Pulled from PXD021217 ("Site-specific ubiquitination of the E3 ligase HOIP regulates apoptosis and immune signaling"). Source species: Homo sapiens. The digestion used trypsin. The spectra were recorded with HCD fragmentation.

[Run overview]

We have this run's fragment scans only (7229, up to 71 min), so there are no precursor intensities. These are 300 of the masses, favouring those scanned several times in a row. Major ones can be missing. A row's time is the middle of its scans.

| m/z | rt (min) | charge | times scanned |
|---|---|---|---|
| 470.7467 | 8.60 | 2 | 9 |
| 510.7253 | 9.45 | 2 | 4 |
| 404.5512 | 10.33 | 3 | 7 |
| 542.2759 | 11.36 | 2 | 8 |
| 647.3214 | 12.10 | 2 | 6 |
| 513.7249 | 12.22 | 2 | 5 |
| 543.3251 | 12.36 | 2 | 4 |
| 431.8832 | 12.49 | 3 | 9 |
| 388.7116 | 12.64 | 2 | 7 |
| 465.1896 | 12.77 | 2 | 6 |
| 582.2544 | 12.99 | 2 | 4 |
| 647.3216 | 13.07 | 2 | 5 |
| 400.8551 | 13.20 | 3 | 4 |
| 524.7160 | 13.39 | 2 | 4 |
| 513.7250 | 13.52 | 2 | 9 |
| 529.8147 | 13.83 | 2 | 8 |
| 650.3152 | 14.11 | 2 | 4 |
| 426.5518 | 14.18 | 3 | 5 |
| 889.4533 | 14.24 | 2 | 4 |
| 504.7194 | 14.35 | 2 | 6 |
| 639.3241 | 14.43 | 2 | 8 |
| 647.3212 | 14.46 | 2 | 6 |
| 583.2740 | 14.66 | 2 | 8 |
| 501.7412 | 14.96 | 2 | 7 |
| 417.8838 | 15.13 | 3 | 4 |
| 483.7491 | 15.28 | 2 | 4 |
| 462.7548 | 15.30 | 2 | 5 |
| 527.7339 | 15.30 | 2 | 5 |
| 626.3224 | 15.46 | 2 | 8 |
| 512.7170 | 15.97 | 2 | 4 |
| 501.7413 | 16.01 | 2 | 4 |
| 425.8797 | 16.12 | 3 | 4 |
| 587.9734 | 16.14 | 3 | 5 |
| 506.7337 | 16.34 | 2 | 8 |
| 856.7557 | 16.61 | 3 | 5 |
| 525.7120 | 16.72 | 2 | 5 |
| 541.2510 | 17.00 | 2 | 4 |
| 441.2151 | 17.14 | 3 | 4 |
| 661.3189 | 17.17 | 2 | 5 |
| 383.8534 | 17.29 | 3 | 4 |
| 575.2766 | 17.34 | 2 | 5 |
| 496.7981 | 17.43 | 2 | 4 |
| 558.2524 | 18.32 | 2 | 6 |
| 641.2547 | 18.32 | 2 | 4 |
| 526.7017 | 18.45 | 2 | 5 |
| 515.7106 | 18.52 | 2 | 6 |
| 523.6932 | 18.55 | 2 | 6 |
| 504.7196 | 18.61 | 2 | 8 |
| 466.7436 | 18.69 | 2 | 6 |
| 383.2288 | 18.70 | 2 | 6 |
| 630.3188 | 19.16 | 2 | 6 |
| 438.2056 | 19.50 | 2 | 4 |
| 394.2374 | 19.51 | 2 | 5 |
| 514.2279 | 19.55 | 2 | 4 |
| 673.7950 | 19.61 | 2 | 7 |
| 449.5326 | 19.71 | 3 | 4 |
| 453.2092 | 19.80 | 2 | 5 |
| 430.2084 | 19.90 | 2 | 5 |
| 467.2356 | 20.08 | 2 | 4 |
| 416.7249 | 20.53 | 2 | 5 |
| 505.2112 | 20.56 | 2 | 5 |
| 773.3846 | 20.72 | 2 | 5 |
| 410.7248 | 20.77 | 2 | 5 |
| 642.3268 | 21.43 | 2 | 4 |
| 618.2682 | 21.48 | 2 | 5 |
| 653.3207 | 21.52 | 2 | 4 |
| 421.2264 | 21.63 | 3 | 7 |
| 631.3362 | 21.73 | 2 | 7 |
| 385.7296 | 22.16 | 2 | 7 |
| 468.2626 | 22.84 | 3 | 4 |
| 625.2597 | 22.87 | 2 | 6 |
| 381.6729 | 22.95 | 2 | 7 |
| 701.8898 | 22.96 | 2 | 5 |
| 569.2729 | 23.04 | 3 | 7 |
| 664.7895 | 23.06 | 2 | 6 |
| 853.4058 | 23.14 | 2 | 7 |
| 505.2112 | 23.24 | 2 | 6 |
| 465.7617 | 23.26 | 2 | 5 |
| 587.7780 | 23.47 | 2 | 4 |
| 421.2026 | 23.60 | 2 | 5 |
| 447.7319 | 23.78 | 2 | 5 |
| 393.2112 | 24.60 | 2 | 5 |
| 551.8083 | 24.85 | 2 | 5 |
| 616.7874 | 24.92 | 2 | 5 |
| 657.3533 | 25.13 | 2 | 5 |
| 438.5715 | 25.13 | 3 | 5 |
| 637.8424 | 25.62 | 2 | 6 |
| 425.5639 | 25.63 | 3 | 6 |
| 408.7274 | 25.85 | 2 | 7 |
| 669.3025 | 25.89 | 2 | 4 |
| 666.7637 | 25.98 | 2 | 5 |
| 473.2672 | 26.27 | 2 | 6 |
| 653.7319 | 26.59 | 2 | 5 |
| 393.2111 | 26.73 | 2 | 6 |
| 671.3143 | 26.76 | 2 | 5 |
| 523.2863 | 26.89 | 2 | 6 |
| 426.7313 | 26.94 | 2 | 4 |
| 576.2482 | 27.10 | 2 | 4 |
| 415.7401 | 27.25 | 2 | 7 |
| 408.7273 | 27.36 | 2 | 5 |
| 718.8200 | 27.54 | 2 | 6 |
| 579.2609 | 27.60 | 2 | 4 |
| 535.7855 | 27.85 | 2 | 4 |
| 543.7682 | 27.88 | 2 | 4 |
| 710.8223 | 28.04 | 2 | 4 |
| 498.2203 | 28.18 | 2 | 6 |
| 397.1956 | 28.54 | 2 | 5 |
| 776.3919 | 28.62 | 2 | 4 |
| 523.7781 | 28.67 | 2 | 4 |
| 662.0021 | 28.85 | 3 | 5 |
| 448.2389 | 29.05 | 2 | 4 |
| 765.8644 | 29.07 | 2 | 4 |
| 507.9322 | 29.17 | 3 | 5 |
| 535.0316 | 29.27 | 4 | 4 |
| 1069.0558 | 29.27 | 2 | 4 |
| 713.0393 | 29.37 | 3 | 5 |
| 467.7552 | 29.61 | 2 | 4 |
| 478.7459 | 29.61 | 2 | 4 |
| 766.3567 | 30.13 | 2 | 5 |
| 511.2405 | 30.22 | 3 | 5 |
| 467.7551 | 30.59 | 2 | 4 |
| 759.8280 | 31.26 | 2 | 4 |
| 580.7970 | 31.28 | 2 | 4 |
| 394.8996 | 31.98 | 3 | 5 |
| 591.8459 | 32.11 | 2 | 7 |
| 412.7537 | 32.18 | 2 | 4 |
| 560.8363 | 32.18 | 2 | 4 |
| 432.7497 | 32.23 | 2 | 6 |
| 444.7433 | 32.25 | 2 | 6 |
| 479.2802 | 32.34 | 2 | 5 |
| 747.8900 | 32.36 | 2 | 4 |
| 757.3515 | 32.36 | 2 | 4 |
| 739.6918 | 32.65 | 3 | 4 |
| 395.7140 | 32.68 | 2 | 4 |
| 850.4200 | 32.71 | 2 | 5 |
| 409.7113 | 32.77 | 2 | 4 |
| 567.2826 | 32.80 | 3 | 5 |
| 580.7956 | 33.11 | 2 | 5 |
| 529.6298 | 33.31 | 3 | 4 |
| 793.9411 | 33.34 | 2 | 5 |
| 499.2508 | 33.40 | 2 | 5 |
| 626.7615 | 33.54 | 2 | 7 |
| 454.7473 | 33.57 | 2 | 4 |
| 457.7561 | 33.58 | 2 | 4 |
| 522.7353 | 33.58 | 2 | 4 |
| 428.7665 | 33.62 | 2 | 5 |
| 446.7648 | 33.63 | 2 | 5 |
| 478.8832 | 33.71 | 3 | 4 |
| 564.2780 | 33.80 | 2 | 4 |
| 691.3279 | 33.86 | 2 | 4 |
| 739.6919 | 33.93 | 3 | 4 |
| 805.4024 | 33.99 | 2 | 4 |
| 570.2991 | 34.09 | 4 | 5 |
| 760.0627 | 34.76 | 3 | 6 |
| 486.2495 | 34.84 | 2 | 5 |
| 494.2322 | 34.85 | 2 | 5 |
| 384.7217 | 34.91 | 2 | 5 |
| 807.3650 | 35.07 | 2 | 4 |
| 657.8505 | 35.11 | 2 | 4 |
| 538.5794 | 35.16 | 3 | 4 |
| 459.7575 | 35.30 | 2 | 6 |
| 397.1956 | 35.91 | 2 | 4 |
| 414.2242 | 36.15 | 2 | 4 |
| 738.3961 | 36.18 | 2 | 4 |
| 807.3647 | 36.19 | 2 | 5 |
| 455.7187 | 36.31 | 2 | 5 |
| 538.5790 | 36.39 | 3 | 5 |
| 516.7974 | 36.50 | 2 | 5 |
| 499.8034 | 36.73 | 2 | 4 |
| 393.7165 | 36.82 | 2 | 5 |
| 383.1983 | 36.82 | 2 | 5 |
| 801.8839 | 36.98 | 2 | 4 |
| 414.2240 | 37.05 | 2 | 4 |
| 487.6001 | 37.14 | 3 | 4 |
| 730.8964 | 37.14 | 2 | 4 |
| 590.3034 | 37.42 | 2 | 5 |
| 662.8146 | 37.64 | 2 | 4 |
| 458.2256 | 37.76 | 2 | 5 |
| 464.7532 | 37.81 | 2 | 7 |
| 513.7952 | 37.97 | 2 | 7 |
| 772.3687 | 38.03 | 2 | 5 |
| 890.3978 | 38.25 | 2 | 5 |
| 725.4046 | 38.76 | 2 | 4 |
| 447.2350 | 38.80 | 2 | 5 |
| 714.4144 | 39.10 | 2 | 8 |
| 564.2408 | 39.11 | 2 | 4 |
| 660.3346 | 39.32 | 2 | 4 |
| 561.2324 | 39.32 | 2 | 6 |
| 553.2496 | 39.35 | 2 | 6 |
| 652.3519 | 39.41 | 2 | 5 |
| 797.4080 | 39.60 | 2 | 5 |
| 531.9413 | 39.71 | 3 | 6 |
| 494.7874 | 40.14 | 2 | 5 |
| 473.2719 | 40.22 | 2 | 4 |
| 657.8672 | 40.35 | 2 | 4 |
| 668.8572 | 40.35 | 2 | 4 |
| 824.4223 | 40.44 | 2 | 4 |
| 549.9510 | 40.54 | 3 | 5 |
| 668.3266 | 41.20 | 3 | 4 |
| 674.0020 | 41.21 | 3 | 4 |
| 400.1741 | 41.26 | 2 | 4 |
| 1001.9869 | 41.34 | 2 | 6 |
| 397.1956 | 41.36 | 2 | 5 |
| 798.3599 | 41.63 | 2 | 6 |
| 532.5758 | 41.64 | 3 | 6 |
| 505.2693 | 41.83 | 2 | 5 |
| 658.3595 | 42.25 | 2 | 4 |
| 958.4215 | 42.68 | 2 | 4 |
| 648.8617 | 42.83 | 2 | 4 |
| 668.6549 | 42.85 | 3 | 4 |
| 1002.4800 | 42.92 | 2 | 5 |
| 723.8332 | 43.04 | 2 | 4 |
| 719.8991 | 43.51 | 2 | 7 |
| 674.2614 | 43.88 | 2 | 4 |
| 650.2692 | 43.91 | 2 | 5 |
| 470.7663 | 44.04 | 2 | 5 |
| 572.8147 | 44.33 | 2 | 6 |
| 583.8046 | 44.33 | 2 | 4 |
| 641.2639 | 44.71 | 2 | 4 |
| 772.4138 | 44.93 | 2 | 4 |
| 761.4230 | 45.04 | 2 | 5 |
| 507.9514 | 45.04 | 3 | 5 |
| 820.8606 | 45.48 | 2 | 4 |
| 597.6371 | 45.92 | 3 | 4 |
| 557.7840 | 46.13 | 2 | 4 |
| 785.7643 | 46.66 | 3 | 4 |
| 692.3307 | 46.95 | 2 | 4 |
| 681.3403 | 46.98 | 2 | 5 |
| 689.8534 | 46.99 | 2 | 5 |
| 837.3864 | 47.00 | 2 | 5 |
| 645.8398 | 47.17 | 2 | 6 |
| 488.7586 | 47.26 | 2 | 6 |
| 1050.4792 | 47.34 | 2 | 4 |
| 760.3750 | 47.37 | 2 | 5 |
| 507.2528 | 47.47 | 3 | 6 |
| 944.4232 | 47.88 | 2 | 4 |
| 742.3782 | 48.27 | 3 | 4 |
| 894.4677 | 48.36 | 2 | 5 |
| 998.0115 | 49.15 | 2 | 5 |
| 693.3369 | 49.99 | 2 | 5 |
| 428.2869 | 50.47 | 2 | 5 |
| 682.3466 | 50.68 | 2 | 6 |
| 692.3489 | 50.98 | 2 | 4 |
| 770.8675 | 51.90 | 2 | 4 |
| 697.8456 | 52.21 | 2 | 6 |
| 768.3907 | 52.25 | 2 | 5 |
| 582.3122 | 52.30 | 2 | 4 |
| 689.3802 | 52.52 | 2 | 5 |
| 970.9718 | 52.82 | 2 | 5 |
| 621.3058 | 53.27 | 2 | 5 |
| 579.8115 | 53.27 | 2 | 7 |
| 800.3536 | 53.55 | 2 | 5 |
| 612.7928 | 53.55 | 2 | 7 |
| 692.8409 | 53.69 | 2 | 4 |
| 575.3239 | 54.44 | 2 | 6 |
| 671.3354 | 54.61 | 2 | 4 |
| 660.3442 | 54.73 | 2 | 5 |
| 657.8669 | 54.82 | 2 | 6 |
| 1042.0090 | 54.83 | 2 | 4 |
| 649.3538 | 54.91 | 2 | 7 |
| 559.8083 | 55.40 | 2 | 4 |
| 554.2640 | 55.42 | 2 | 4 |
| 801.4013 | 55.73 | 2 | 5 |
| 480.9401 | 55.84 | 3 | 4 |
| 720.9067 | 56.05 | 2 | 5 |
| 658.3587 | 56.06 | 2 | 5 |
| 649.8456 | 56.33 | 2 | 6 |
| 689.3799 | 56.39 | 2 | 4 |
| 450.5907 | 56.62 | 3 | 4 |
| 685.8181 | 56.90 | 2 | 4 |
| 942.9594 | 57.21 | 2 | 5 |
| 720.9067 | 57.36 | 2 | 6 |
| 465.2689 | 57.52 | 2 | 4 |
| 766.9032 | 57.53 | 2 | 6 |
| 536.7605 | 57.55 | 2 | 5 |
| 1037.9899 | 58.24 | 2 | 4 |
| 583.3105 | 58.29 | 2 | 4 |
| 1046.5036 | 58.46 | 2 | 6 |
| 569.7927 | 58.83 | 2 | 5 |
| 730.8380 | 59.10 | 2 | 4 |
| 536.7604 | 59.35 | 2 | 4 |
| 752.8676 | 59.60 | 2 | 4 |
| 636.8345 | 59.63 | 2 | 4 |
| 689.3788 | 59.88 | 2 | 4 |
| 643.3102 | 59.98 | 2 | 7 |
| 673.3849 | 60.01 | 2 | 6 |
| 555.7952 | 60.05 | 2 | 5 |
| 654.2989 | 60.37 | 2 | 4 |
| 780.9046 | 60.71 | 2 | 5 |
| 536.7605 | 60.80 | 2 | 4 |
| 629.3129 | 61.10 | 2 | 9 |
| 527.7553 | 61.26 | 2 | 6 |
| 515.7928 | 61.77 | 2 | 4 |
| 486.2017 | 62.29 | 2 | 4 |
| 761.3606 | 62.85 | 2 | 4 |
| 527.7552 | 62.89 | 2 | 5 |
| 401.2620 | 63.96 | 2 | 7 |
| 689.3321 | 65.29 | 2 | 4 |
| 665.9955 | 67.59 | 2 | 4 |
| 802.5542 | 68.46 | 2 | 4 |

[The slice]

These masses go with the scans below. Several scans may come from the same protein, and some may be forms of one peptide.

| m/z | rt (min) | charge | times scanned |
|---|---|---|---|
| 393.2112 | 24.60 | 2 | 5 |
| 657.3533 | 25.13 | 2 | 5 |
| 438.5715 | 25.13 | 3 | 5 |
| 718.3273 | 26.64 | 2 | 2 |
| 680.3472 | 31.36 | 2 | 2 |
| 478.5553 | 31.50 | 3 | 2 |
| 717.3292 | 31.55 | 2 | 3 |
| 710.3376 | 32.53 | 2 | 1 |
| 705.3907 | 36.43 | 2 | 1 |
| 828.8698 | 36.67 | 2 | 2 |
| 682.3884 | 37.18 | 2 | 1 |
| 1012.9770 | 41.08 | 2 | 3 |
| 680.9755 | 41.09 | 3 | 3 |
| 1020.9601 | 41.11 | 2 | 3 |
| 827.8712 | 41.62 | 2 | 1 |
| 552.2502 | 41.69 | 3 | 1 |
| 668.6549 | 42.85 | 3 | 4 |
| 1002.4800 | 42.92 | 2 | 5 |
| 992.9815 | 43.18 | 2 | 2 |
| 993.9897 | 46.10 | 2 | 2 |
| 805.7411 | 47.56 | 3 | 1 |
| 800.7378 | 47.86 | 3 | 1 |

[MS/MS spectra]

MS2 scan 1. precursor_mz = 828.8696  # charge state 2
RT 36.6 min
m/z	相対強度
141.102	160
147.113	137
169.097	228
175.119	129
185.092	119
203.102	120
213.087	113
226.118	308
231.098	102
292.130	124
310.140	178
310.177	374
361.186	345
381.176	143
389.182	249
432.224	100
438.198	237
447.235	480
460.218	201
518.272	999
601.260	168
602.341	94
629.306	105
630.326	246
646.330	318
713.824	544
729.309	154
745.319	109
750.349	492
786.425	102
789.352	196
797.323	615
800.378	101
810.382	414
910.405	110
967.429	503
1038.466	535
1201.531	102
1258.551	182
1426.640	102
Hits: {"ETPAGYAGLC[+47.9847]QAHYK": "low"}
Source protein: E3 ubiquitin-protein ligase RNF31 (RNF31, Q96EP0), if the peptide is right
Marked peaks: 518.272 is y4, 797.323 is y6, 713.824 is y13^2+, 1038.466 is y9, 967.429 is y8, 447.235 is y3, 310.177 is y2, 646.330 is y5, 226.118 is internal PAG, 389.182 is internal PAGY, 438.198 is b5-H2O, 169.097 is internal PA, 460.218 is internal PAGYA, 1258.551 is y11, 310.140 is b3-H2O, 141.102 is internal PA-CO, 381.176 is b4-H2O, 147.113 is y1, 292.130 is internal AGY, 203.102 is a2, 213.087 is b2-H2O, 910.405 is y7, 629.306 is y5-NH3, 1426.640 is y13, 1201.531 is y10, 231.098 is b2

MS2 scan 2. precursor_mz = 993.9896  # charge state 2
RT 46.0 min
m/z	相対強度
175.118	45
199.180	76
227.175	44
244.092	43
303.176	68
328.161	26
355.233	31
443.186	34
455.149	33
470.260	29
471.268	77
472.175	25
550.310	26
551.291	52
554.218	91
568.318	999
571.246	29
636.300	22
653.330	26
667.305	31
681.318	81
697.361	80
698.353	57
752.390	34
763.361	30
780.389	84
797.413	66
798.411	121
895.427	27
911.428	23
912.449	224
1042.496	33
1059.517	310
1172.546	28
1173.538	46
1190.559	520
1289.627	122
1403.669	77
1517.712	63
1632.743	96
Hits: {"LLQDNNVMFNTEPPAGAR": "very high"}
Source protein: E3 ubiquitin-protein ligase RNF31 (RNF31, Q96EP0)
Marked peaks: 568.318 is y6, 1190.559 is y11, 1059.517 is y10, 912.449 is y9, 1289.627 is y12, 798.411 is y8, 1632.743 is y15, 780.389 is b7-NH3, 681.318 is b6-NH3, 697.361 is y7, 471.268 is y5, 1403.669 is y13, 199.180 is a2, 303.176 is y3, 797.413 is b7, 1517.712 is y14, 551.291 is y6-NH3, 1173.538 is y11-NH3, 175.118 is y1, 227.175 is b2, 244.092 is internal QD, 443.186 is internal DNNV, 1042.496 is y10-NH3, 355.233 is b3, 470.260 is b4, 1172.546 is b10-NH3, 895.427 is y9-NH3, 328.161 is internal NNV, 472.175 is internal QDNN, 911.428 is b8-NH3

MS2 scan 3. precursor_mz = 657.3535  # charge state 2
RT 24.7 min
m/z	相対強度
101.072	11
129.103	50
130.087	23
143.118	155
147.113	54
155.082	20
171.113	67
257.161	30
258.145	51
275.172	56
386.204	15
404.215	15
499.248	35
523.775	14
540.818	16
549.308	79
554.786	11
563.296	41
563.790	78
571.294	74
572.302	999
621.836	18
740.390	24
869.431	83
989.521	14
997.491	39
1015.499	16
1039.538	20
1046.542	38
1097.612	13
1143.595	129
Hits: {"AVPGGGCRVIEQK": "high"}
Source protein: E3 ubiquitin-protein ligase RNF31 (RNF31, Q96EP0)
Marked peaks: 572.302 is y11^2+, 143.118 is a2, 1143.595 is y11, 563.790 is y11-NH3^2+, 171.113 is b2, 275.172 is y2, 147.113 is y1, 258.145 is y2-NH3, 129.103 is y1-H2O, 563.296 is y11-H2O^2+, 1046.542 is y10, 257.161 is y2-H2O, 130.087 is y1-NH3, 1039.538 is b11, 155.082 is internal PG, 621.836 is y12^2+, 386.204 is y3-H2O, 404.215 is y3, 523.775 is y10^2+, 989.521 is y9, 101.072 is Imm-Q

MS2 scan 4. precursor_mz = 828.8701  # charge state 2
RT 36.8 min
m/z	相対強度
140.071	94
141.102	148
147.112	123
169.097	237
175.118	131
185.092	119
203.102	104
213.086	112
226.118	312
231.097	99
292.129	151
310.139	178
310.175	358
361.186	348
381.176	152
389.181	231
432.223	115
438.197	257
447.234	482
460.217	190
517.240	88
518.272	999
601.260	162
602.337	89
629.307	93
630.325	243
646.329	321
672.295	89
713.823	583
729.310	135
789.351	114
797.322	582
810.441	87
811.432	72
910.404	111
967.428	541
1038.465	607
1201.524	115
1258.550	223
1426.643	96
Hits: {"ETPAGYAGLC[+47.9847]QAHYK": "low"}
Source protein: E3 ubiquitin-protein ligase RNF31 (RNF31, Q96EP0), if the peptide is right
Marked peaks: 518.272 is y4, 1038.465 is y9, 713.823 is y13^2+, 797.322 is y6, 967.428 is y8, 447.234 is y3, 310.175 is y2, 646.329 is y5, 226.118 is internal PAG, 438.197 is b5-H2O, 169.097 is internal PA, 389.181 is internal PAGY, 1258.550 is y11, 460.217 is internal PAGYA, 310.139 is b3-H2O, 381.176 is b4-H2O, 292.129 is internal AGY, 141.102 is internal PA-CO, 147.112 is y1, 1201.524 is y10, 213.086 is b2-H2O, 910.404 is y7, 203.102 is a2, 231.097 is b2, 1426.643 is y13, 629.307 is y5-NH3, 672.295 is b7-H2O, 517.240 is internal PAGYAG

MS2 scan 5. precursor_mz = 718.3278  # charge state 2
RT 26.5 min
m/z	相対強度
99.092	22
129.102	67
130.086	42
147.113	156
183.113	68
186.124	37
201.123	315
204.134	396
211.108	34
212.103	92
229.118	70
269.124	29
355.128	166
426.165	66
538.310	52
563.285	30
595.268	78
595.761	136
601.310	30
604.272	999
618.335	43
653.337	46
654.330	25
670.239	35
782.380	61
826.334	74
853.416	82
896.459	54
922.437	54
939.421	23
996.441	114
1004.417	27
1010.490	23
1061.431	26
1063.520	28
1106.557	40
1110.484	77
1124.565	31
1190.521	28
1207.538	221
Hits: {"EVPNGLRDEAC[+47.9847]GK": "low"}
Source protein: E3 ubiquitin-protein ligase RNF31 (RNF31, Q96EP0), if the peptide is right
Marked peaks: 604.272 is y11^2+, 204.134 is y2, 201.123 is a2, 1207.538 is y11, 355.128 is y3, 147.113 is y1, 595.761 is y11-NH3^2+, 996.441 is y9, 212.103 is internal PN, 595.268 is y11-H2O^2+, 1110.484 is y10, 826.334 is y7, 229.118 is b2, 129.102 is y1-H2O, 426.165 is y4, 538.310 is internal PNGLR, 653.337 is internal PNGLRD, 130.086 is y1-NH3, 186.124 is y2-H2O, 670.239 is y6, 211.108 is b2-H2O, 269.124 is internal PNG, 1063.520 is b10-H2O, 1190.521 is y11-NH3, 1010.490 is b9, 939.421 is y8

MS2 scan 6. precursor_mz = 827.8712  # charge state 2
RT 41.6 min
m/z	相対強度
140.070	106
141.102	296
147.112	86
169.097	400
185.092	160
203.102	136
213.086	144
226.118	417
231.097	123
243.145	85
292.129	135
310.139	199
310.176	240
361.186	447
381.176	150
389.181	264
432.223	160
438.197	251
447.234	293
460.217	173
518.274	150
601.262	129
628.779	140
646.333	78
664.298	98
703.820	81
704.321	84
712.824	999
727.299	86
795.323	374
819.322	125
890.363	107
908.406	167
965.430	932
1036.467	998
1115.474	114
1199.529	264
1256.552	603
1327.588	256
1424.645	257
Hits: {"ETPAGYAGLC[+45.9877]QAHYK": "high"}
Source protein: E3 ubiquitin-protein ligase RNF31 (RNF31, Q96EP0)
Marked peaks: 712.824 is y13^2+, 1036.467 is y9, 965.430 is y8, 1256.552 is y11, 226.118 is internal PAG, 169.097 is internal PA, 795.323 is y6, 141.102 is internal PA-CO, 447.234 is y3, 1199.529 is y10, 389.181 is internal PAGY, 1424.645 is y13, 1327.588 is y12, 438.197 is b5-H2O, 310.176 is y2, 310.139 is b3-H2O, 460.217 is internal PAGYA, 908.406 is y7, 381.176 is b4-H2O, 518.274 is y4, 213.086 is b2-H2O, 628.779 is y11^2+, 203.102 is a2, 292.129 is internal AGY, 601.262 is b6-H2O, 231.097 is b2, 664.298 is y12^2+, 147.112 is y1, 646.333 is y5

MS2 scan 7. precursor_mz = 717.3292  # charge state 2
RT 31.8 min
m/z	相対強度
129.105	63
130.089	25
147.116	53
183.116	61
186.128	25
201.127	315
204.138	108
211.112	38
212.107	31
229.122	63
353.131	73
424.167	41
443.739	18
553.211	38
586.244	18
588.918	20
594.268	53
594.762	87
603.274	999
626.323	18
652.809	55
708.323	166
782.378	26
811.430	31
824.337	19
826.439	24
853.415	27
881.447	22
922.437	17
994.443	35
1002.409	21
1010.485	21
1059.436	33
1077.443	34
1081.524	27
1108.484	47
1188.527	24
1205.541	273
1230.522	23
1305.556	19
Hits: {"EVPNGLRDEAC[+45.9877]GK": "high"}
Source protein: E3 ubiquitin-protein ligase RNF31 (RNF31, Q96EP0)
Marked peaks: 603.274 is y11^2+, 1205.541 is y11, 708.323 is p-H2O^2+, 594.762 is y11-NH3^2+, 353.131 is y3, 652.809 is y12^2+, 594.268 is y11-H2O^2+, 1108.484 is y10, 424.167 is y4, 553.211 is y5, 994.443 is y9, 1081.524 is b10, 1230.522 is b11, 881.447 is b8, 1010.485 is b9, 824.337 is y7

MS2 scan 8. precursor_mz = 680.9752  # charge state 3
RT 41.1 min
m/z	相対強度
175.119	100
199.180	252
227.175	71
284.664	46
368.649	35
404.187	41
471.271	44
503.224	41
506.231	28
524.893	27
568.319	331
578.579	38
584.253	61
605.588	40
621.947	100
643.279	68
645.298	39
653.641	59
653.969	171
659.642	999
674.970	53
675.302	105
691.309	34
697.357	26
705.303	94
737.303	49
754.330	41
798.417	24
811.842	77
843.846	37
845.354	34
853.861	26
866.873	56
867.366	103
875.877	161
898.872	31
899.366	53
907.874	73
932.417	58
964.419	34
Hits: {"LLQDNNVM[+15.9949]FNTEPPAGAR plus a calcium ion in place of two protons (+37.947 Da), site not determined": "low"}
Source protein: E3 ubiquitin-protein ligase RNF31 (RNF31, Q96EP0), if the peptide is right
Marked peaks: 659.642 is p-CH4SO^3+, 568.319 is y6, 199.180 is a2, 875.877 is y16-CH4SO^2+, 675.302 is p-NH3^3+, 175.119 is y1, 811.842 is y15-CH4SO^2+, 907.874 is y16^2+, 227.175 is b2, 643.279 is y17^3+, 932.417 is y17-CH4SO^2+, 674.970 is p-H2O^3+, 899.366 is y16-NH3^2+, 284.664 is y6^2+, 471.271 is y5, 605.588 is y16^3+, 843.846 is y15^2+, 964.419 is y17^2+, 898.872 is y16-H2O^2+, 697.357 is y7, 798.417 is y8

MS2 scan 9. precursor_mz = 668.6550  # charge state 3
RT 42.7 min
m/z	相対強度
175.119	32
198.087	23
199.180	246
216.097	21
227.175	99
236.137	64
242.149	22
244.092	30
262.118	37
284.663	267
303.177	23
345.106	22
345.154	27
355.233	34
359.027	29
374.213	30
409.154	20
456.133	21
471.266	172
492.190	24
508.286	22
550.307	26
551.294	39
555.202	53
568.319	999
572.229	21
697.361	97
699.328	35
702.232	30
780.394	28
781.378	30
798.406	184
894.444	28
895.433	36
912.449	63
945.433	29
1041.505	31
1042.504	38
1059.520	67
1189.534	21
Against scan 2, the neutral mass is about 16.98 Da heavier. The peaks in common include scan 2's b3, y1, y3, y5, y6, y7, y9 and y10.
Hits: {"LLQDNN[+0.9840]VM[+15.9949]FNTEPPAGAR": "low", "LLQDN[+0.9840]NVM[+15.9949]FNTEPPAGAR": "low"}
Localization is not certain.
Source protein: E3 ubiquitin-protein ligase RNF31 (RNF31, Q96EP0)
Marked peaks, taking the likeliest candidate: 568.319 is y6, 284.663 is y6^2+, 199.180 is a2, 471.266 is y5, 227.175 is b2, 697.361 is y7, 1059.520 is y10, 236.137 is y5^2+, 912.449 is y9, 551.294 is y6-NH3, 1042.504 is y10-H2O isotope, 262.118 is internal FN, 699.328 is b6, 355.233 is b3, 175.119 is y1, 1041.505 is y10-H2O, 781.378 is b7-NH3, 244.092 is internal QD, 374.213 is y4, 945.433 is b8, 894.444 is y9-H2O, 780.394 is b7-H2O, 303.177 is y3, 198.087 is internal NT-H2O, 242.149 is internal LQ, 345.106 is internal DNN[+0.9840], 216.097 is internal NT, 409.154 is internal M[+15.9949]FN

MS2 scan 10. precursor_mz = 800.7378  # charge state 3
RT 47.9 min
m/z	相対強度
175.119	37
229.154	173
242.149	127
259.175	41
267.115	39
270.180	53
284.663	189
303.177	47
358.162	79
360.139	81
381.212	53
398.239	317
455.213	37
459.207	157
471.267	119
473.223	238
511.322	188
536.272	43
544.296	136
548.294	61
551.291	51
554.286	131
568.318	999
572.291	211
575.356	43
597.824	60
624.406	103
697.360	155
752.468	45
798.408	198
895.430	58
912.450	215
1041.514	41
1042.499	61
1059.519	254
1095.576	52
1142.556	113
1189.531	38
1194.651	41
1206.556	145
Against scan 2, this peptide measures about 413.23 Da heavier. Shared peaks include scan 2's y1, y3, y5, y6, y7, y8, y9 and y10.
Hits: {"LQK[+27.9949]LLQDNNVM[+15.9949]FNTEPPAGAR": "high"}
Source protein: E3 ubiquitin-protein ligase RNF31 (RNF31, Q96EP0)
Marked peaks: 568.318 is y6, 398.239 is b3, 1059.519 is y10, 912.450 is y9, 798.408 is y8, 284.663 is y6^2+, 511.322 is b4, 697.360 is y7, 1206.556 is y11, 242.149 is b2, 471.267 is y5, 1142.556 is y11-CH4SO, 624.406 is b5, 1042.499 is y10-NH3, 548.294 is b9^2+, 597.824 is b10^2+, 895.430 is y9-NH3, 381.212 is b3-NH3, 270.180 is internal K[+27.9949]L, 1095.576 is b9, 551.291 is y6-NH3, 303.177 is y3, 752.468 is b6, 1194.651 is b10, 1041.514 is y10-H2O, 1189.531 is y11-NH3, 175.119 is y1

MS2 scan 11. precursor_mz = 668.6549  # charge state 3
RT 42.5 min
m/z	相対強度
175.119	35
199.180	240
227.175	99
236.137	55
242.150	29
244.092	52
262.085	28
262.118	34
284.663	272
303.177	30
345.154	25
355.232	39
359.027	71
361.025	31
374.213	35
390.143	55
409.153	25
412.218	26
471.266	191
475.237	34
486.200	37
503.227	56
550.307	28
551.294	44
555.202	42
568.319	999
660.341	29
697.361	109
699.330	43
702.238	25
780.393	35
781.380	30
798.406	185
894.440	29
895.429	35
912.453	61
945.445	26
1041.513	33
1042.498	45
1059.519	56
Relative to scan 2, this peptide measures about 16.98 Da heavier. Recurring here: that scan's b3, y1, y3, y5, y6, y7, y9 and y10.
Hits: {"LLQDNN[+0.9840]VM[+15.9949]FNTEPPAGAR": "low", "LLQDN[+0.9840]NVM[+15.9949]FNTEPPAGAR": "very low"}
Localization is not certain.
Source protein: E3 ubiquitin-protein ligase RNF31 (RNF31, Q96EP0)
Marked peaks, taking the likeliest candidate: 568.319 is y6, 284.663 is y6^2+, 199.180 is a2, 471.266 is y5, 697.361 is y7, 227.175 is b2, 912.453 is y9, 1059.519 is y10, 236.137 is y5^2+, 244.092 is internal QD, 1042.498 is y10-NH3, 551.294 is y6-NH3, 699.330 is b6, 355.232 is b3, 895.429 is y9-NH3, 374.213 is y4, 175.119 is y1, 780.393 is b7-H2O, 262.118 is internal FN, 1041.513 is y10-H2O, 303.177 is y3, 894.440 is y9-H2O, 242.150 is internal LQ, 409.153 is internal M[+15.9949]FN

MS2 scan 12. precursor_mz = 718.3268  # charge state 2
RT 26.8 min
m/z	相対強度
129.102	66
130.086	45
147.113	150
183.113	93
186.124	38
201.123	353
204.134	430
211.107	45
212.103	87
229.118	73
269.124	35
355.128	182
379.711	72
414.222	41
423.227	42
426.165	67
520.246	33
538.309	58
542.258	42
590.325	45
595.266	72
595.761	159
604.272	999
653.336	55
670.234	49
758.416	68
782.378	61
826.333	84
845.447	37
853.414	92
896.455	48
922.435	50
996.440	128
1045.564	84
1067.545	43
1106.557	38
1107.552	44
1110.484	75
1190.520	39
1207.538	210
Hits: {"EVPNGLRDEAC[+47.9847]GK": "low"}
Source protein: E3 ubiquitin-protein ligase RNF31 (RNF31, Q96EP0), if the peptide is right
Marked peaks: 604.272 is y11^2+, 204.134 is y2, 201.123 is a2, 1207.538 is y11, 355.128 is y3, 595.761 is y11-NH3^2+, 147.113 is y1, 996.440 is y9, 212.103 is internal PN, 826.333 is y7, 1110.484 is y10, 229.118 is b2, 595.266 is y11-H2O^2+, 426.165 is y4, 129.102 is y1-H2O, 538.309 is internal PNGLR, 653.336 is internal PNGLRD, 670.234 is y6, 130.086 is y1-NH3, 211.107 is b2-H2O, 1190.520 is y11-NH3, 186.124 is y2-H2O, 269.124 is internal PNG

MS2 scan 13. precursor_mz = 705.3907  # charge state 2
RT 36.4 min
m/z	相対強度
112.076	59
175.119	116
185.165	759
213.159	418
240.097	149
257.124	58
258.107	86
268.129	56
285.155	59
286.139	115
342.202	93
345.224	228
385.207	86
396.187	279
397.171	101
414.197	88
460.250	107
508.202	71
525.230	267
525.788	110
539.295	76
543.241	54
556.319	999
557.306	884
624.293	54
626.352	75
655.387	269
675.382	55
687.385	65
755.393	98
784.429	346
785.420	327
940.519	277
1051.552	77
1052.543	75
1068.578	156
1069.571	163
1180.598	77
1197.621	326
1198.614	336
Hits: {"VIEQK[+27.9949]EVPNGLR": "high"}
Source protein: E3 ubiquitin-protein ligase RNF31 (RNF31, Q96EP0)
Marked peaks: 556.319 is y5, 185.165 is a2, 213.159 is b2, 784.429 is y7, 1197.621 is y10, 396.187 is internal EQK[+27.9949]-H2O, 940.519 is y8, 655.387 is y6, 345.224 is y3, 1068.578 is y9, 240.097 is internal EQ-H2O, 175.119 is y1, 286.139 is internal K[+27.9949]E, 525.788 is y9-H2O^2+, 755.393 is b6, 342.202 is b3, 414.197 is internal EQK[+27.9949], 258.107 is internal EQ, 385.207 is internal K[+27.9949]EV, 1180.598 is y10-NH3, 1051.552 is y9-NH3, 539.295 is y5-NH3, 626.352 is b5, 285.155 is internal QK[+27.9949], 268.129 is internal K[+27.9949]E-H2O, 543.241 is internal EQK[+27.9949]E

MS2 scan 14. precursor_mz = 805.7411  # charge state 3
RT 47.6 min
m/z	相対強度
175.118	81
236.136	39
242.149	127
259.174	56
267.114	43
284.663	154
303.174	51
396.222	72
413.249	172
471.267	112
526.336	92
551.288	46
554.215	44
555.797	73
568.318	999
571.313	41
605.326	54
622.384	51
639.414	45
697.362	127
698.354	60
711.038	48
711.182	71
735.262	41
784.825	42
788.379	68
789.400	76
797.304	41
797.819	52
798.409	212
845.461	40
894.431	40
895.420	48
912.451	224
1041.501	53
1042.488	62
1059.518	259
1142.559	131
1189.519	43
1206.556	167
Against scan 10, this peptide measures about 15.01 Da heavier. Shared peaks include that scan's y5, y6, y6^2+, y7, y8, y9, y10 and y11. Shifted by that mass, divided by the ion's charge: that scan's b3 to 413.249, b4 to 526.336, b5 to 639.414, b9^2+ to 555.797, b10^2+ to 605.326.
Hits: {"LQK[+43.0058]LLQDNNVM[+15.9949]FNTEPPAGAR": "high"}
Source protein: E3 ubiquitin-protein ligase RNF31 (RNF31, Q96EP0)
Marked peaks: 568.318 is y6, 1059.518 is y10, 912.451 is y9, 798.409 is y8, 413.249 is b3, 1206.556 is y11, 284.663 is y6^2+, 1142.559 is y20-H2O^2+, 242.149 is b2, 697.362 is y7, 471.267 is y5, 526.336 is b4, 175.118 is y1, 555.797 is b9^2+, 396.222 is b3-NH3, 1042.488 is y10-NH3, 605.326 is b10^2+, 1041.501 is y10-H2O, 303.174 is y3, 622.384 is b5-NH3, 895.420 is y9-NH3, 551.288 is y6-NH3, 639.414 is b5, 1189.519 is y11-NH3, 894.431 is y9-H2O, 236.136 is y5^2+

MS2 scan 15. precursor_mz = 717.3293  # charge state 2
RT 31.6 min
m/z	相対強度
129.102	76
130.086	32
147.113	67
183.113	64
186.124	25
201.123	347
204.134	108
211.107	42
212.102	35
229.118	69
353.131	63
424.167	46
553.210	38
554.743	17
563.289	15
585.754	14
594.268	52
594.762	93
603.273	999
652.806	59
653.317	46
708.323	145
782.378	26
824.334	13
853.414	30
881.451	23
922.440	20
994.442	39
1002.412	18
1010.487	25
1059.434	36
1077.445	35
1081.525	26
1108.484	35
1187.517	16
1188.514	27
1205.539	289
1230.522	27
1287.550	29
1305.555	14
Same precursor as scan 7 and at about the same time. Shared peaks include scan 7's y4, y5, y7, y9, y10, y11, y11^2+ and y12^2+.
Hits: {"EVPNGLRDEAC[+45.9877]GK": "high"}
Source protein: E3 ubiquitin-protein ligase RNF31 (RNF31, Q96EP0)
Marked peaks: 603.273 is y11^2+, 201.123 is a2, 1205.539 is y11, 708.323 is p-H2O^2+, 204.134 is y2, 594.762 is y11-NH3^2+, 129.102 is y1-H2O, 229.118 is b2, 147.113 is y1, 353.131 is y3, 652.806 is y12^2+, 594.268 is y11-H2O^2+, 424.167 is y4, 211.107 is b2-H2O, 994.442 is y9, 553.210 is y5, 212.102 is internal PN, 1108.484 is y10, 130.086 is y1-NH3, 1287.550 is b12, 1188.514 is y11-NH3, 1230.522 is b11, 1081.525 is b10, 186.124 is y2-H2O, 1010.487 is b9, 881.451 is b8, 554.743 is y10^2+, 1187.517 is y11-H2O, 824.334 is y7

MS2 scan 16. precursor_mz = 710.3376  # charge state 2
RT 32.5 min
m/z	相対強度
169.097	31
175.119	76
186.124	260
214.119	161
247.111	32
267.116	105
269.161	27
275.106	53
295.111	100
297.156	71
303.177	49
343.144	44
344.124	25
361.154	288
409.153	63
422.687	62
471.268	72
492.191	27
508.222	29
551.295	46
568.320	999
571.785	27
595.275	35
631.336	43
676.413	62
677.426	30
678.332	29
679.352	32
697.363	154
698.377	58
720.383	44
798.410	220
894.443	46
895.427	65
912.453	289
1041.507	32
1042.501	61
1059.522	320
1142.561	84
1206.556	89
Relative to scan 2, the neutral mass is about 567.30 Da lighter. The peaks in common include scan 2's y1, y3, y5, y6, y7, y8, y9 and y10.
Hits: {"NVM[+15.9949]FNTEPPAGAR": "very high"}
Source protein: E3 ubiquitin-protein ligase RNF31 (RNF31, Q96EP0)
Marked peaks: 568.320 is y6, 1059.522 is y10, 912.453 is y9, 361.154 is b3, 186.124 is a2, 798.410 is y8, 214.119 is b2, 697.363 is y7, 267.116 is internal M[+15.9949]F-CO, 295.111 is internal M[+15.9949]F, 1206.556 is y11, 1142.561 is y11-CH4SO, 175.119 is y1, 471.268 is y5, 297.156 is b3-CH4SO, 895.427 is y9-NH3, 409.153 is internal M[+15.9949]FN, 1042.501 is y10-NH3, 303.177 is y3, 551.295 is y6-NH3, 894.443 is y9-H2O, 343.144 is b3-H2O, 595.275 is y11-NH3^2+, 679.352 is y7-H2O, 1041.507 is y10-H2O, 247.111 is internal VM[+15.9949], 169.097 is internal PA, 508.222 is b4, 344.124 is b3-NH3

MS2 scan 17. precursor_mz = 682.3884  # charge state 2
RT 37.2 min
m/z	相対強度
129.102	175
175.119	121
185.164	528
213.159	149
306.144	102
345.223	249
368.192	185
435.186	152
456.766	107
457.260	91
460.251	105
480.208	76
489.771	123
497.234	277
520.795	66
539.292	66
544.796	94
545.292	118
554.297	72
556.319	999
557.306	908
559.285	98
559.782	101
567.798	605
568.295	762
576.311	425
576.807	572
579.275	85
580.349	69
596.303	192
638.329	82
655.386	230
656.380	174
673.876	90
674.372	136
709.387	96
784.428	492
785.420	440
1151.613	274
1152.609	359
Compared with scan 13, this peptide measures about 46.00 Da lighter. Recurring here: scan 13's b2, y1, y3, y5, y6 and y7. Shifted by that mass: that scan's b5 to 580.349, b6 to 709.387, y10 to 1151.613.
Hits: {"VIE[-18.0106]QKEVPNGLR": "high"}
Source protein: E3 ubiquitin-protein ligase RNF31 (RNF31, Q96EP0)
Marked peaks: 556.319 is y5, 568.295 is y10-NH3^2+ isotope, 567.798 is y10-NH3^2+, 576.807 is y10^2+ isotope, 185.164 is a2, 784.428 is y7, 576.311 is y10^2+, 1152.609 is y10 isotope, 497.234 is internal E[-18.0106]QKE, 1151.613 is y10, 345.223 is y3, 655.386 is y6, 368.192 is internal E[-18.0106]QK, 213.159 is b2, 674.372 is p-NH3^2+ isotope, 175.119 is y1, 456.766 is y8^2+, 709.387 is b6, 673.876 is p-NH3^2+, 580.349 is b5, 520.795 is y9^2+, 539.292 is y5-NH3

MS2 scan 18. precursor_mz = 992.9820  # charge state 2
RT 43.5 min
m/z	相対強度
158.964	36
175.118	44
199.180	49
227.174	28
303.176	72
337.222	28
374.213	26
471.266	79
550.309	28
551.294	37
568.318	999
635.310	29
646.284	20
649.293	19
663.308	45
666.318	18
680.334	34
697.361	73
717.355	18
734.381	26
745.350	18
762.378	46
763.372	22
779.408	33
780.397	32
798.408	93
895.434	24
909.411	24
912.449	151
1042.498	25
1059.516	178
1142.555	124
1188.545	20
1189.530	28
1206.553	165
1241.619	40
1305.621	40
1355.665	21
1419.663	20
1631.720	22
Against scan 2, the neutral mass is about 2.02 Da lighter. Recurring here: scan 2's y1, y3, y5, y6, y7, y8, y9 and y10.
Hits: {"LLQD[-18.0106]NNVM[+15.9949]FNTEPPAGAR": "moderate"}
Source protein: E3 ubiquitin-protein ligase RNF31 (RNF31, Q96EP0), if the peptide is right
Marked peaks: 568.318 is y6, 1059.516 is y10, 1206.553 is y11, 912.449 is y9, 1142.555 is y11-CH4SO, 798.408 is y8, 471.266 is y5, 697.361 is y7, 303.176 is y3, 199.180 is a2, 762.378 is b7-NH3, 663.308 is b6-NH3, 175.118 is y1, 1305.621 is y12, 1241.619 is y12-CH4SO, 551.294 is y6-NH3, 680.334 is b6, 779.408 is b7, 780.397 is y8-H2O, 337.222 is b3-H2O, 1189.530 is y11-NH3, 227.174 is b2, 374.213 is y4, 1042.498 is y10-NH3, 909.411 is b8-NH3, 1355.665 is y13-CH4SO, 1188.545 is y11-H2O, 1419.663 is y13

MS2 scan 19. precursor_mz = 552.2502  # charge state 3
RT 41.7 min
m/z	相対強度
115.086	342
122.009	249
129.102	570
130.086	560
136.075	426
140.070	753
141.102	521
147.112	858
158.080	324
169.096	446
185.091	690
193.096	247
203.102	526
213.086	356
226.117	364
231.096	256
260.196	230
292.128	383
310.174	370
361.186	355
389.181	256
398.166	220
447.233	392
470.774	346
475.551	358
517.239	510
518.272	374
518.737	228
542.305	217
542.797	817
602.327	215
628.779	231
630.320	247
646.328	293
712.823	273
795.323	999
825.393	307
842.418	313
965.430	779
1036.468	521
The same neutral mass as scan 6, at another charge and at about the same time. Shared peaks include that scan's y3, y4, y5, y6, y8, y9, y11^2+ and y13^2+.
Hits: {"ETPAGYAGLC[+45.9877]QAHYK": "high"}
Source protein: E3 ubiquitin-protein ligase RNF31 (RNF31, Q96EP0)
Marked peaks: 795.323 is y6, 147.112 is y1, 965.430 is y8, 129.102 is y1-H2O, 130.086 is y1-NH3, 203.102 is a2, 1036.468 is y9, 141.102 is internal PA-CO, 517.239 is internal PAGYAG, 169.096 is internal PA, 136.075 is Imm-Y, 447.233 is y3, 292.128 is internal AGY, 518.272 is y4, 310.174 is y2, 226.117 is internal PAG, 475.551 is y13^3+, 213.086 is b2-H2O, 646.328 is y5, 712.823 is y13^2+, 389.181 is internal PAGY, 231.096 is b2, 628.779 is y11^2+, 518.737 is y9^2+, 398.166 is y6^2+

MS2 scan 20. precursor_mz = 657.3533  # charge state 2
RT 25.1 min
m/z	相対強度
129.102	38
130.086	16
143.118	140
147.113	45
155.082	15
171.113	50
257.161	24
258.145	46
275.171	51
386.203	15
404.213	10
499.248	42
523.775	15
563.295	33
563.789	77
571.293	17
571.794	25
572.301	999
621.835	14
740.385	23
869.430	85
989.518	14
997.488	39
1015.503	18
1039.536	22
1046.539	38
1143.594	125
The same precursor as scan 3 and at about the same time. Recurring here: that scan's y2, y3, y9, y10, y10^2+, y11, y11^2+ and y12^2+.
Hits: {"AVPGGGCRVIEQK": "high"}
Source protein: E3 ubiquitin-protein ligase RNF31 (RNF31, Q96EP0)
Marked peaks: 572.301 is y11^2+, 143.118 is a2, 1143.594 is y11, 563.789 is y11-NH3^2+, 275.171 is y2, 171.113 is b2, 258.145 is y2-NH3, 147.113 is y1, 1046.539 is y10, 129.102 is y1-H2O, 563.295 is y11-H2O^2+, 257.161 is y2-H2O, 1039.536 is b11, 130.086 is y1-NH3, 155.082 is internal PG, 523.775 is y10^2+, 386.203 is y3-H2O, 989.518 is y9, 621.835 is y12^2+, 404.213 is y3

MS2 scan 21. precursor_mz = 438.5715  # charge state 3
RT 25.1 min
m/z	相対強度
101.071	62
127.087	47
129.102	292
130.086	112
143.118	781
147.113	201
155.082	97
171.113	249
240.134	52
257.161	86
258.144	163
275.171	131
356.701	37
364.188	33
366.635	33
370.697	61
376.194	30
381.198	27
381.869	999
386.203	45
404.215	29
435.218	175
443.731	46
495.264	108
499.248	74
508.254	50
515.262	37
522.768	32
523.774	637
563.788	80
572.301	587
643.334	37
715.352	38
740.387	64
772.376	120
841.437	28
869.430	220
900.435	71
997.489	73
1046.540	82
The same neutral mass as scan 3, at another charge and at about the same time. Recurring here: scan 3's b2, y1, y2, y3, y10, y10^2+ and y11^2+.
Hits: {"AVPGGGCRVIEQK": "high"}
Source protein: E3 ubiquitin-protein ligase RNF31 (RNF31, Q96EP0)
Marked peaks: 381.869 is y11^3+, 143.118 is a2, 523.774 is y10^2+, 572.301 is y11^2+, 129.102 is y1-H2O, 171.113 is b2, 147.113 is y1, 258.144 is y2-NH3, 275.171 is y2, 130.086 is y1-NH3, 495.264 is y9^2+, 155.082 is internal PG, 257.161 is y2-H2O, 1046.540 is y10, 563.788 is y11-NH3^2+, 101.071 is Imm-Q, 127.087 is internal PG-CO, 386.203 is y3-H2O, 515.262 is y10-NH3^2+, 404.215 is y3

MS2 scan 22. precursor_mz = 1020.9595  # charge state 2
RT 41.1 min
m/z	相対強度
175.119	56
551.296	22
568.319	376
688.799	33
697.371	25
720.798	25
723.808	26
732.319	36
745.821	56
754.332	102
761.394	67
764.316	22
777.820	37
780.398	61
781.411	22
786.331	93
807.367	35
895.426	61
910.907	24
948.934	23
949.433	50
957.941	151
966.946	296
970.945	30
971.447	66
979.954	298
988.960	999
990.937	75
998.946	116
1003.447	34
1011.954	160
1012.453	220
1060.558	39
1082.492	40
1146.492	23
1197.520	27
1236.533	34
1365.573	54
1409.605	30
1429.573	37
Hits: {"LLQDNNVM[+15.9949]FNTEPPAGAR + a calcium ion in place of two protons (+37.947 Da) (site open)": "low"}
Source protein: E3 ubiquitin-protein ligase RNF31 (RNF31, Q96EP0), if the peptide is right
Marked peaks: 988.960 is p-CH4SO^2+, 568.319 is y6, 1012.453 is p-NH3^2+, 1011.954 is p-H2O^2+, 780.398 is y8-H2O, 895.426 is y9-NH3, 175.119 is y1, 1409.605 is b12-CH4SO, 697.371 is y7, 551.296 is y6-NH3

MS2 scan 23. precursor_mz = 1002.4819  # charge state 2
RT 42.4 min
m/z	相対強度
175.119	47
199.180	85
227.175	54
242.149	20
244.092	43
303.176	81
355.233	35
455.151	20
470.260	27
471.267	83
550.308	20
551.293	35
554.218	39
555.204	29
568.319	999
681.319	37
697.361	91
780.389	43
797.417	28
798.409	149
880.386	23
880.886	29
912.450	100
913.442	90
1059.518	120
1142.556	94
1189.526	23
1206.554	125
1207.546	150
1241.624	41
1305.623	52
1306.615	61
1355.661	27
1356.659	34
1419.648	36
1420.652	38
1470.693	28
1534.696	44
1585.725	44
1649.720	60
Compared with scan 2, the neutral mass is about 16.98 Da heavier. Recurring here: that scan's b4, y1, y3, y5, y6, y7, y9 and y10. Shifted by that mass: that scan's y13 to 1420.652, y14 to 1534.696, y15 to 1649.720.
Hits: {"LLQDNN[+0.9840]VM[+15.9949]FNTEPPAGAR": "moderate", "LLQDN[+0.9840]NVM[+15.9949]FNTEPPAGAR": "very low"}
Localization is not certain.
Source protein: E3 ubiquitin-protein ligase RNF31 (RNF31, Q96EP0)
Marked peaks, taking the likeliest candidate: 568.319 is y6, 1059.518 is y10, 912.450 is y9, 1142.556 is y11-CH4SO, 697.361 is y7, 199.180 is a2, 471.267 is y5, 303.176 is y3, 1306.615 is y12 isotope, 1649.720 is y15, 227.175 is b2, 1305.623 is y12, 175.119 is y1, 1534.696 is y14, 1585.725 is y15-CH4SO, 780.389 is b7-H2O, 244.092 is internal QD, 1241.624 is y12-CH4SO, 1420.652 is y13, 681.319 is b6-H2O, 551.293 is y6-NH3, 355.233 is b3, 1356.659 is y13-CH4SO, 880.886 is y16-NH3^2+, 1470.693 is y14-CH4SO, 470.260 is b4, 1189.526 is b10-NH3, 880.386 is y16-H2O^2+, 242.149 is internal LQ

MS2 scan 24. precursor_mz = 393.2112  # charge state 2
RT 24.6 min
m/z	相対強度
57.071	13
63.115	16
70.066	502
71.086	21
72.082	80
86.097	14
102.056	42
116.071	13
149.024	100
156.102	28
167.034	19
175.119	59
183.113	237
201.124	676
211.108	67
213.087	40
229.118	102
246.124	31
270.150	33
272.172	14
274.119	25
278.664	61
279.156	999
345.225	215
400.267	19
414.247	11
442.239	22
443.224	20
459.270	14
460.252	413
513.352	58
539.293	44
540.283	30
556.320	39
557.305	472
Compared with scan 7, the neutral mass is about 648.24 Da lighter. Shifted by that mass, divided by the ion's charge: scan 7's y10 to 460.252 (y4 here), y11 to 557.305 (y5 here), y11^2+ to 279.156 (y5^2+ here).
Hits: {"EVPN[+0.9840]GLR": "very high"}
Source protein: E3 ubiquitin-protein ligase RNF31 (RNF31, Q96EP0)
Marked peaks: 279.156 is y5^2+, 201.124 is a2, 70.066 is Imm-P, 557.305 is y5, 460.252 is y4, 345.225 is y3, 229.118 is b2, 72.082 is Imm-V, 211.108 is b2-H2O, 175.119 is y1, 102.056 is a1, 213.087 is internal PN[+0.9840], 540.283 is y5-NH3, 442.239 is y4-H2O, 443.224 is y4-NH3, 86.097 is Imm-L/I

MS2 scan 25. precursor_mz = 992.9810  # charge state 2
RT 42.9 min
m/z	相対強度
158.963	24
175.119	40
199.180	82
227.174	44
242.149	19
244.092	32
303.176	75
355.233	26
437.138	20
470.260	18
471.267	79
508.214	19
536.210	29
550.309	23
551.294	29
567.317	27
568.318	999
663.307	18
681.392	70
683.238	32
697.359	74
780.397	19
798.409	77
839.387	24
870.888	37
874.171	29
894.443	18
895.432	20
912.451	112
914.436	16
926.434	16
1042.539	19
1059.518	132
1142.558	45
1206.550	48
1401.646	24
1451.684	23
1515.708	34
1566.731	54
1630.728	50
Hits: unassigned

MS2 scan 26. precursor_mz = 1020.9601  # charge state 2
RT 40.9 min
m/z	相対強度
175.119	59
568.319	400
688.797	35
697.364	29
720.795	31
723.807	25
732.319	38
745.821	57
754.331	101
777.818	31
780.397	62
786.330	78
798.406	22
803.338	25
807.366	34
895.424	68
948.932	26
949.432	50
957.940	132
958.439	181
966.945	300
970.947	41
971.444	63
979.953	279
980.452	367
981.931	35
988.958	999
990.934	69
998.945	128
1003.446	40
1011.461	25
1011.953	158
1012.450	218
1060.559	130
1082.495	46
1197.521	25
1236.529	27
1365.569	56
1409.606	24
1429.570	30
Hits: {"LLQDNNVM[+15.9949]FNTEPPAGAR plus a calcium ion in place of two protons (+37.947 Da), site not determined": "low"}
Source protein: E3 ubiquitin-protein ligase RNF31 (RNF31, Q96EP0), if the peptide is right
Marked peaks: 988.958 is p-CH4SO^2+, 568.319 is y6, 1012.450 is p-NH3^2+, 1011.953 is p-H2O^2+, 895.424 is y9-NH3, 780.397 is y8-H2O, 175.119 is y1, 697.364 is y7, 1409.606 is b12-CH4SO, 798.406 is y8

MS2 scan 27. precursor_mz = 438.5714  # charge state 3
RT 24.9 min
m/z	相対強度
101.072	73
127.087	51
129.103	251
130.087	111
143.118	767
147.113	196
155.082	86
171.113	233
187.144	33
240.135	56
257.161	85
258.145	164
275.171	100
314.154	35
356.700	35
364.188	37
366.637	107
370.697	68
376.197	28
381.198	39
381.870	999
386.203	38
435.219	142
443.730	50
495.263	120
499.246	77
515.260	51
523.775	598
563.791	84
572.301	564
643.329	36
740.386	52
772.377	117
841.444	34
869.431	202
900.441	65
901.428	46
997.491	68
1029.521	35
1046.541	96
Same neutral mass as scan 3, in a different charge state and at about the same time. The peaks in common include that scan's b2, y1, y2, y10, y10^2+ and y11^2+.
Hits: {"AVPGGGCRVIEQK": "high"}
Source protein: E3 ubiquitin-protein ligase RNF31 (RNF31, Q96EP0)
Marked peaks: 381.870 is y11^3+, 143.118 is a2, 523.775 is y10^2+, 572.301 is y11^2+, 129.103 is y1-H2O, 171.113 is b2, 147.113 is y1, 258.145 is y2-NH3, 495.263 is y9^2+, 130.087 is y1-NH3, 275.171 is y2, 1046.541 is y10, 155.082 is internal PG, 257.161 is y2-H2O, 563.791 is y11-NH3^2+, 101.072 is Imm-Q, 127.087 is internal PG-CO, 515.260 is y10-NH3^2+, 386.203 is y3-H2O, 1029.521 is y10-NH3

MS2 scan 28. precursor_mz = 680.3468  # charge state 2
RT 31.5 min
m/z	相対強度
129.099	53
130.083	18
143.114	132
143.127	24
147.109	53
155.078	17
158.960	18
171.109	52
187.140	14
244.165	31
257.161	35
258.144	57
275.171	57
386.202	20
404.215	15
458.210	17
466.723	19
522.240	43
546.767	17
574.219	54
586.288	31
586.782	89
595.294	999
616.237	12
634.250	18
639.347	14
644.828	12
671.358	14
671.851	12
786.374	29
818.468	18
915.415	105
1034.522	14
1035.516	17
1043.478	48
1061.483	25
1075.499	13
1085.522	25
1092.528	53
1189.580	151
Compared with scan 21, the neutral mass is about 45.99 Da heavier. Shared peaks include that scan's y2 and y3. Shifted by that mass, divided by the ion's charge: that scan's y10 to 1092.528, y10^2+ to 546.767, y11^2+ to 595.294.
Hits: {"AVPGGGC[+45.9877]RVIEQK": "high"}
Source protein: E3 ubiquitin-protein ligase RNF31 (RNF31, Q96EP0)
Marked peaks: 595.294 is y11^2+, 1189.580 is y11, 586.782 is y11-NH3^2+, 275.171 is y2, 258.144 is y2-NH3, 574.219 is internal PGGGC[+45.9877]R, 1092.528 is y10, 257.161 is y2-H2O, 586.288 is y11-H2O^2+, 1085.522 is b11, 386.202 is y3-H2O, 546.767 is y10^2+, 1035.516 is y9, 404.215 is y3, 1075.499 is y10-NH3, 644.828 is y12^2+

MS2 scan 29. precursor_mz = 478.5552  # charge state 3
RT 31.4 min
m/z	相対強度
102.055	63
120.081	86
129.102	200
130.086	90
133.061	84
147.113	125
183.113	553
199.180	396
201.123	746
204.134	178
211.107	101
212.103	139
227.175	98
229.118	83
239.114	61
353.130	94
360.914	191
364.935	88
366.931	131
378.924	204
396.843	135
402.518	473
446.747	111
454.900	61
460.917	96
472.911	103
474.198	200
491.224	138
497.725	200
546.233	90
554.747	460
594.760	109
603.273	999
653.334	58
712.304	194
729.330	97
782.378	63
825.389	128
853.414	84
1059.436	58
Same neutral mass as scan 15, at another charge and at about the same time. Shared peaks include scan 15's b2, y1, y2, y3, y10^2+ and y11^2+.
Hits: {"EVPNGLRDEAC[+45.9877]GK": "high"}
Source protein: E3 ubiquitin-protein ligase RNF31 (RNF31, Q96EP0)
Marked peaks: 603.273 is y11^2+, 201.123 is a2, 402.518 is y11^3+, 554.747 is y10^2+, 497.725 is y9^2+, 129.102 is y1-H2O, 204.134 is y2, 212.103 is internal PN, 147.113 is y1, 594.760 is y11-NH3^2+, 211.107 is b2-H2O, 353.130 is y3, 130.086 is y1-NH3, 546.233 is y10-NH3^2+, 229.118 is b2, 102.055 is a1, 653.334 is internal PNGLRD

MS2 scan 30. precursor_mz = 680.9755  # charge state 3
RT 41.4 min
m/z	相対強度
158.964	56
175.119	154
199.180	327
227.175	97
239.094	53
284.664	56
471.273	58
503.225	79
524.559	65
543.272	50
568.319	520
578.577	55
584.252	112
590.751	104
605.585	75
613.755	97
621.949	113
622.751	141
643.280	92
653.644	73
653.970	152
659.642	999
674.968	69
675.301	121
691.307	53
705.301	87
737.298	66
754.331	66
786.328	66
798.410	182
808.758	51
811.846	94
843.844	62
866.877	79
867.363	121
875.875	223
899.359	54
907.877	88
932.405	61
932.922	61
Hits: unassigned

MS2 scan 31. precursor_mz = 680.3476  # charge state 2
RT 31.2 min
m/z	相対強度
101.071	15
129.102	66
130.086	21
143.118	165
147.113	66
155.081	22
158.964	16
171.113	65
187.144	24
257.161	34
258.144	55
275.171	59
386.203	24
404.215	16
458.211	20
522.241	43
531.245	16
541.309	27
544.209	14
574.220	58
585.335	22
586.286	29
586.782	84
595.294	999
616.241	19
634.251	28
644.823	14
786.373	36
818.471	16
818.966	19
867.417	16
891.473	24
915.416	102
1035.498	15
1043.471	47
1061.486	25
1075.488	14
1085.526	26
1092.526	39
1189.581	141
The same precursor as scan 28 and at about the same time. The peaks in common include scan 28's b11, y2, y3, y9, y10, y11, y11^2+ and y12^2+.
Hits: {"AVPGGGC[+45.9877]RVIEQK": "high"}
Source protein: E3 ubiquitin-protein ligase RNF31 (RNF31, Q96EP0)
Marked peaks: 595.294 is y11^2+, 143.118 is a2, 1189.581 is y11, 586.782 is y11-NH3^2+, 147.113 is y1, 129.102 is y1-H2O, 171.113 is b2, 275.171 is y2, 574.220 is internal PGGGC[+45.9877]R, 258.144 is y2-NH3, 1092.526 is y10, 257.161 is y2-H2O, 586.286 is y11-H2O^2+, 1085.526 is b11, 386.203 is y3-H2O, 155.081 is internal PG, 130.086 is y1-NH3, 404.215 is y3, 1035.498 is y9, 101.071 is Imm-Q, 644.823 is y12^2+

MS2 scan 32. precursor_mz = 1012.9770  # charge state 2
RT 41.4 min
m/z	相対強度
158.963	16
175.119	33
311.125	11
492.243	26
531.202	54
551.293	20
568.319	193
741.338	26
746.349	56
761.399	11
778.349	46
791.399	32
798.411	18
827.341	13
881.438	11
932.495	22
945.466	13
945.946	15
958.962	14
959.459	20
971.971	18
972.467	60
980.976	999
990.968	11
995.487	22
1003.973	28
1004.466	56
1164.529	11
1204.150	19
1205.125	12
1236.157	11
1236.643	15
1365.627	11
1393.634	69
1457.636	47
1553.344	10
Hits: {"LLQDNNVM[+15.9949]FNTEPPAGAR and a sodium ion in place of a proton (+21.982 Da), position not fixed by the fragments": "low"}
Source protein: E3 ubiquitin-protein ligase RNF31 (RNF31, Q96EP0), if the peptide is right
Marked peaks: 980.976 is p-CH4SO^2+, 568.319 is y6, 1393.634 is b12-CH4SO, 1004.466 is p-NH3^2+, 1457.636 is b12, 175.119 is y1, 1003.973 is p-H2O^2+, 492.243 is b4, 551.293 is y6-NH3, 798.411 is y8

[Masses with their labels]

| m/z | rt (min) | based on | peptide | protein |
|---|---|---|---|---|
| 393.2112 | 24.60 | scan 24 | EVPN[+0.9840]GLR | RNF31 |
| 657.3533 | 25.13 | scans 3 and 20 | AVPGGGCRVIEQK | RNF31 |
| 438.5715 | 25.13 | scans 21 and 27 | AVPGGGCRVIEQK | RNF31 |
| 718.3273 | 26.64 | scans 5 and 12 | EVPNGLRDEAC[+47.9847]GK (only a guess) | RNF31, if the peptide is right |
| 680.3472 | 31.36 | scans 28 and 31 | AVPGGGC[+45.9877]RVIEQK | RNF31 |
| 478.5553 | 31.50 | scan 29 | EVPNGLRDEAC[+45.9877]GK | RNF31 |
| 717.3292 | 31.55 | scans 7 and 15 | EVPNGLRDEAC[+45.9877]GK | RNF31 |
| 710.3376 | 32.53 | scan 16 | NVM[+15.9949]FNTEPPAGAR | RNF31 |
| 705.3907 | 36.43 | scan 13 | VIEQK[+27.9949]EVPNGLR | RNF31 |
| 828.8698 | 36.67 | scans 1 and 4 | ETPAGYAGLC[+47.9847]QAHYK (only a guess) | RNF31, if the peptide is right |
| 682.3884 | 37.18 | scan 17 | VIE[-18.0106]QKEVPNGLR | RNF31 |
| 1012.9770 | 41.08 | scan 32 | LLQDNNVM[+15.9949]FNTEPPAGAR with a sodium ion in place of a proton (+21.982 Da) (unlocalised) (only a guess) | RNF31, if the peptide is right |
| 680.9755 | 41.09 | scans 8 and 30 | LLQDNNVM[+15.9949]FNTEPPAGAR with a calcium ion in place of two protons (+37.947 Da); the site is not settled (only a guess) | RNF31, if the peptide is right |
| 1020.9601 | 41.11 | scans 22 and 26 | LLQDNNVM[+15.9949]FNTEPPAGAR plus a calcium ion in place of two protons (+37.947 Da), site not determined (only a guess) | RNF31, if the peptide is right |
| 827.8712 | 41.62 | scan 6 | ETPAGYAGLC[+45.9877]QAHYK | RNF31 |
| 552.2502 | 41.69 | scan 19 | ETPAGYAGLC[+45.9877]QAHYK | RNF31 |
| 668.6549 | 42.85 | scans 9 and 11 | LLQDNN[+0.9840]VM[+15.9949]FNTEPPAGAR (site uncertain) | RNF31 |
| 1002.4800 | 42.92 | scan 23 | LLQDNN[+0.9840]VM[+15.9949]FNTEPPAGAR (site uncertain) | RNF31 |
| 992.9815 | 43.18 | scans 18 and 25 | LLQD[-18.0106]NNVM[+15.9949]FNTEPPAGAR (uncertain) | RNF31, if the peptide is right |
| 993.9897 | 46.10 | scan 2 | LLQDNNVMFNTEPPAGAR | RNF31 |
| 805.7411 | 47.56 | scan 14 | LQK[+43.0058]LLQDNNVM[+15.9949]FNTEPPAGAR | RNF31 |
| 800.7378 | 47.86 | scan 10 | LQK[+27.9949]LLQDNNVM[+15.9949]FNTEPPAGAR | RNF31 |

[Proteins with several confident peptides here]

- Scans 2, 3, 6, 7, 9, 10, 11, 13, 14, 15, 16, 17, 19, 20, 21, 23, 24, 27, 28, 29 and 31: 8 peptides of E3 ubiquitin-protein ligase RNF31 (RNF31, Q96EP0). These scans cover residues 942-1003 of its 1072 residues. Scans 1, 4, 5, 8, 12, 18, 22, 26 and 32 may belong here too.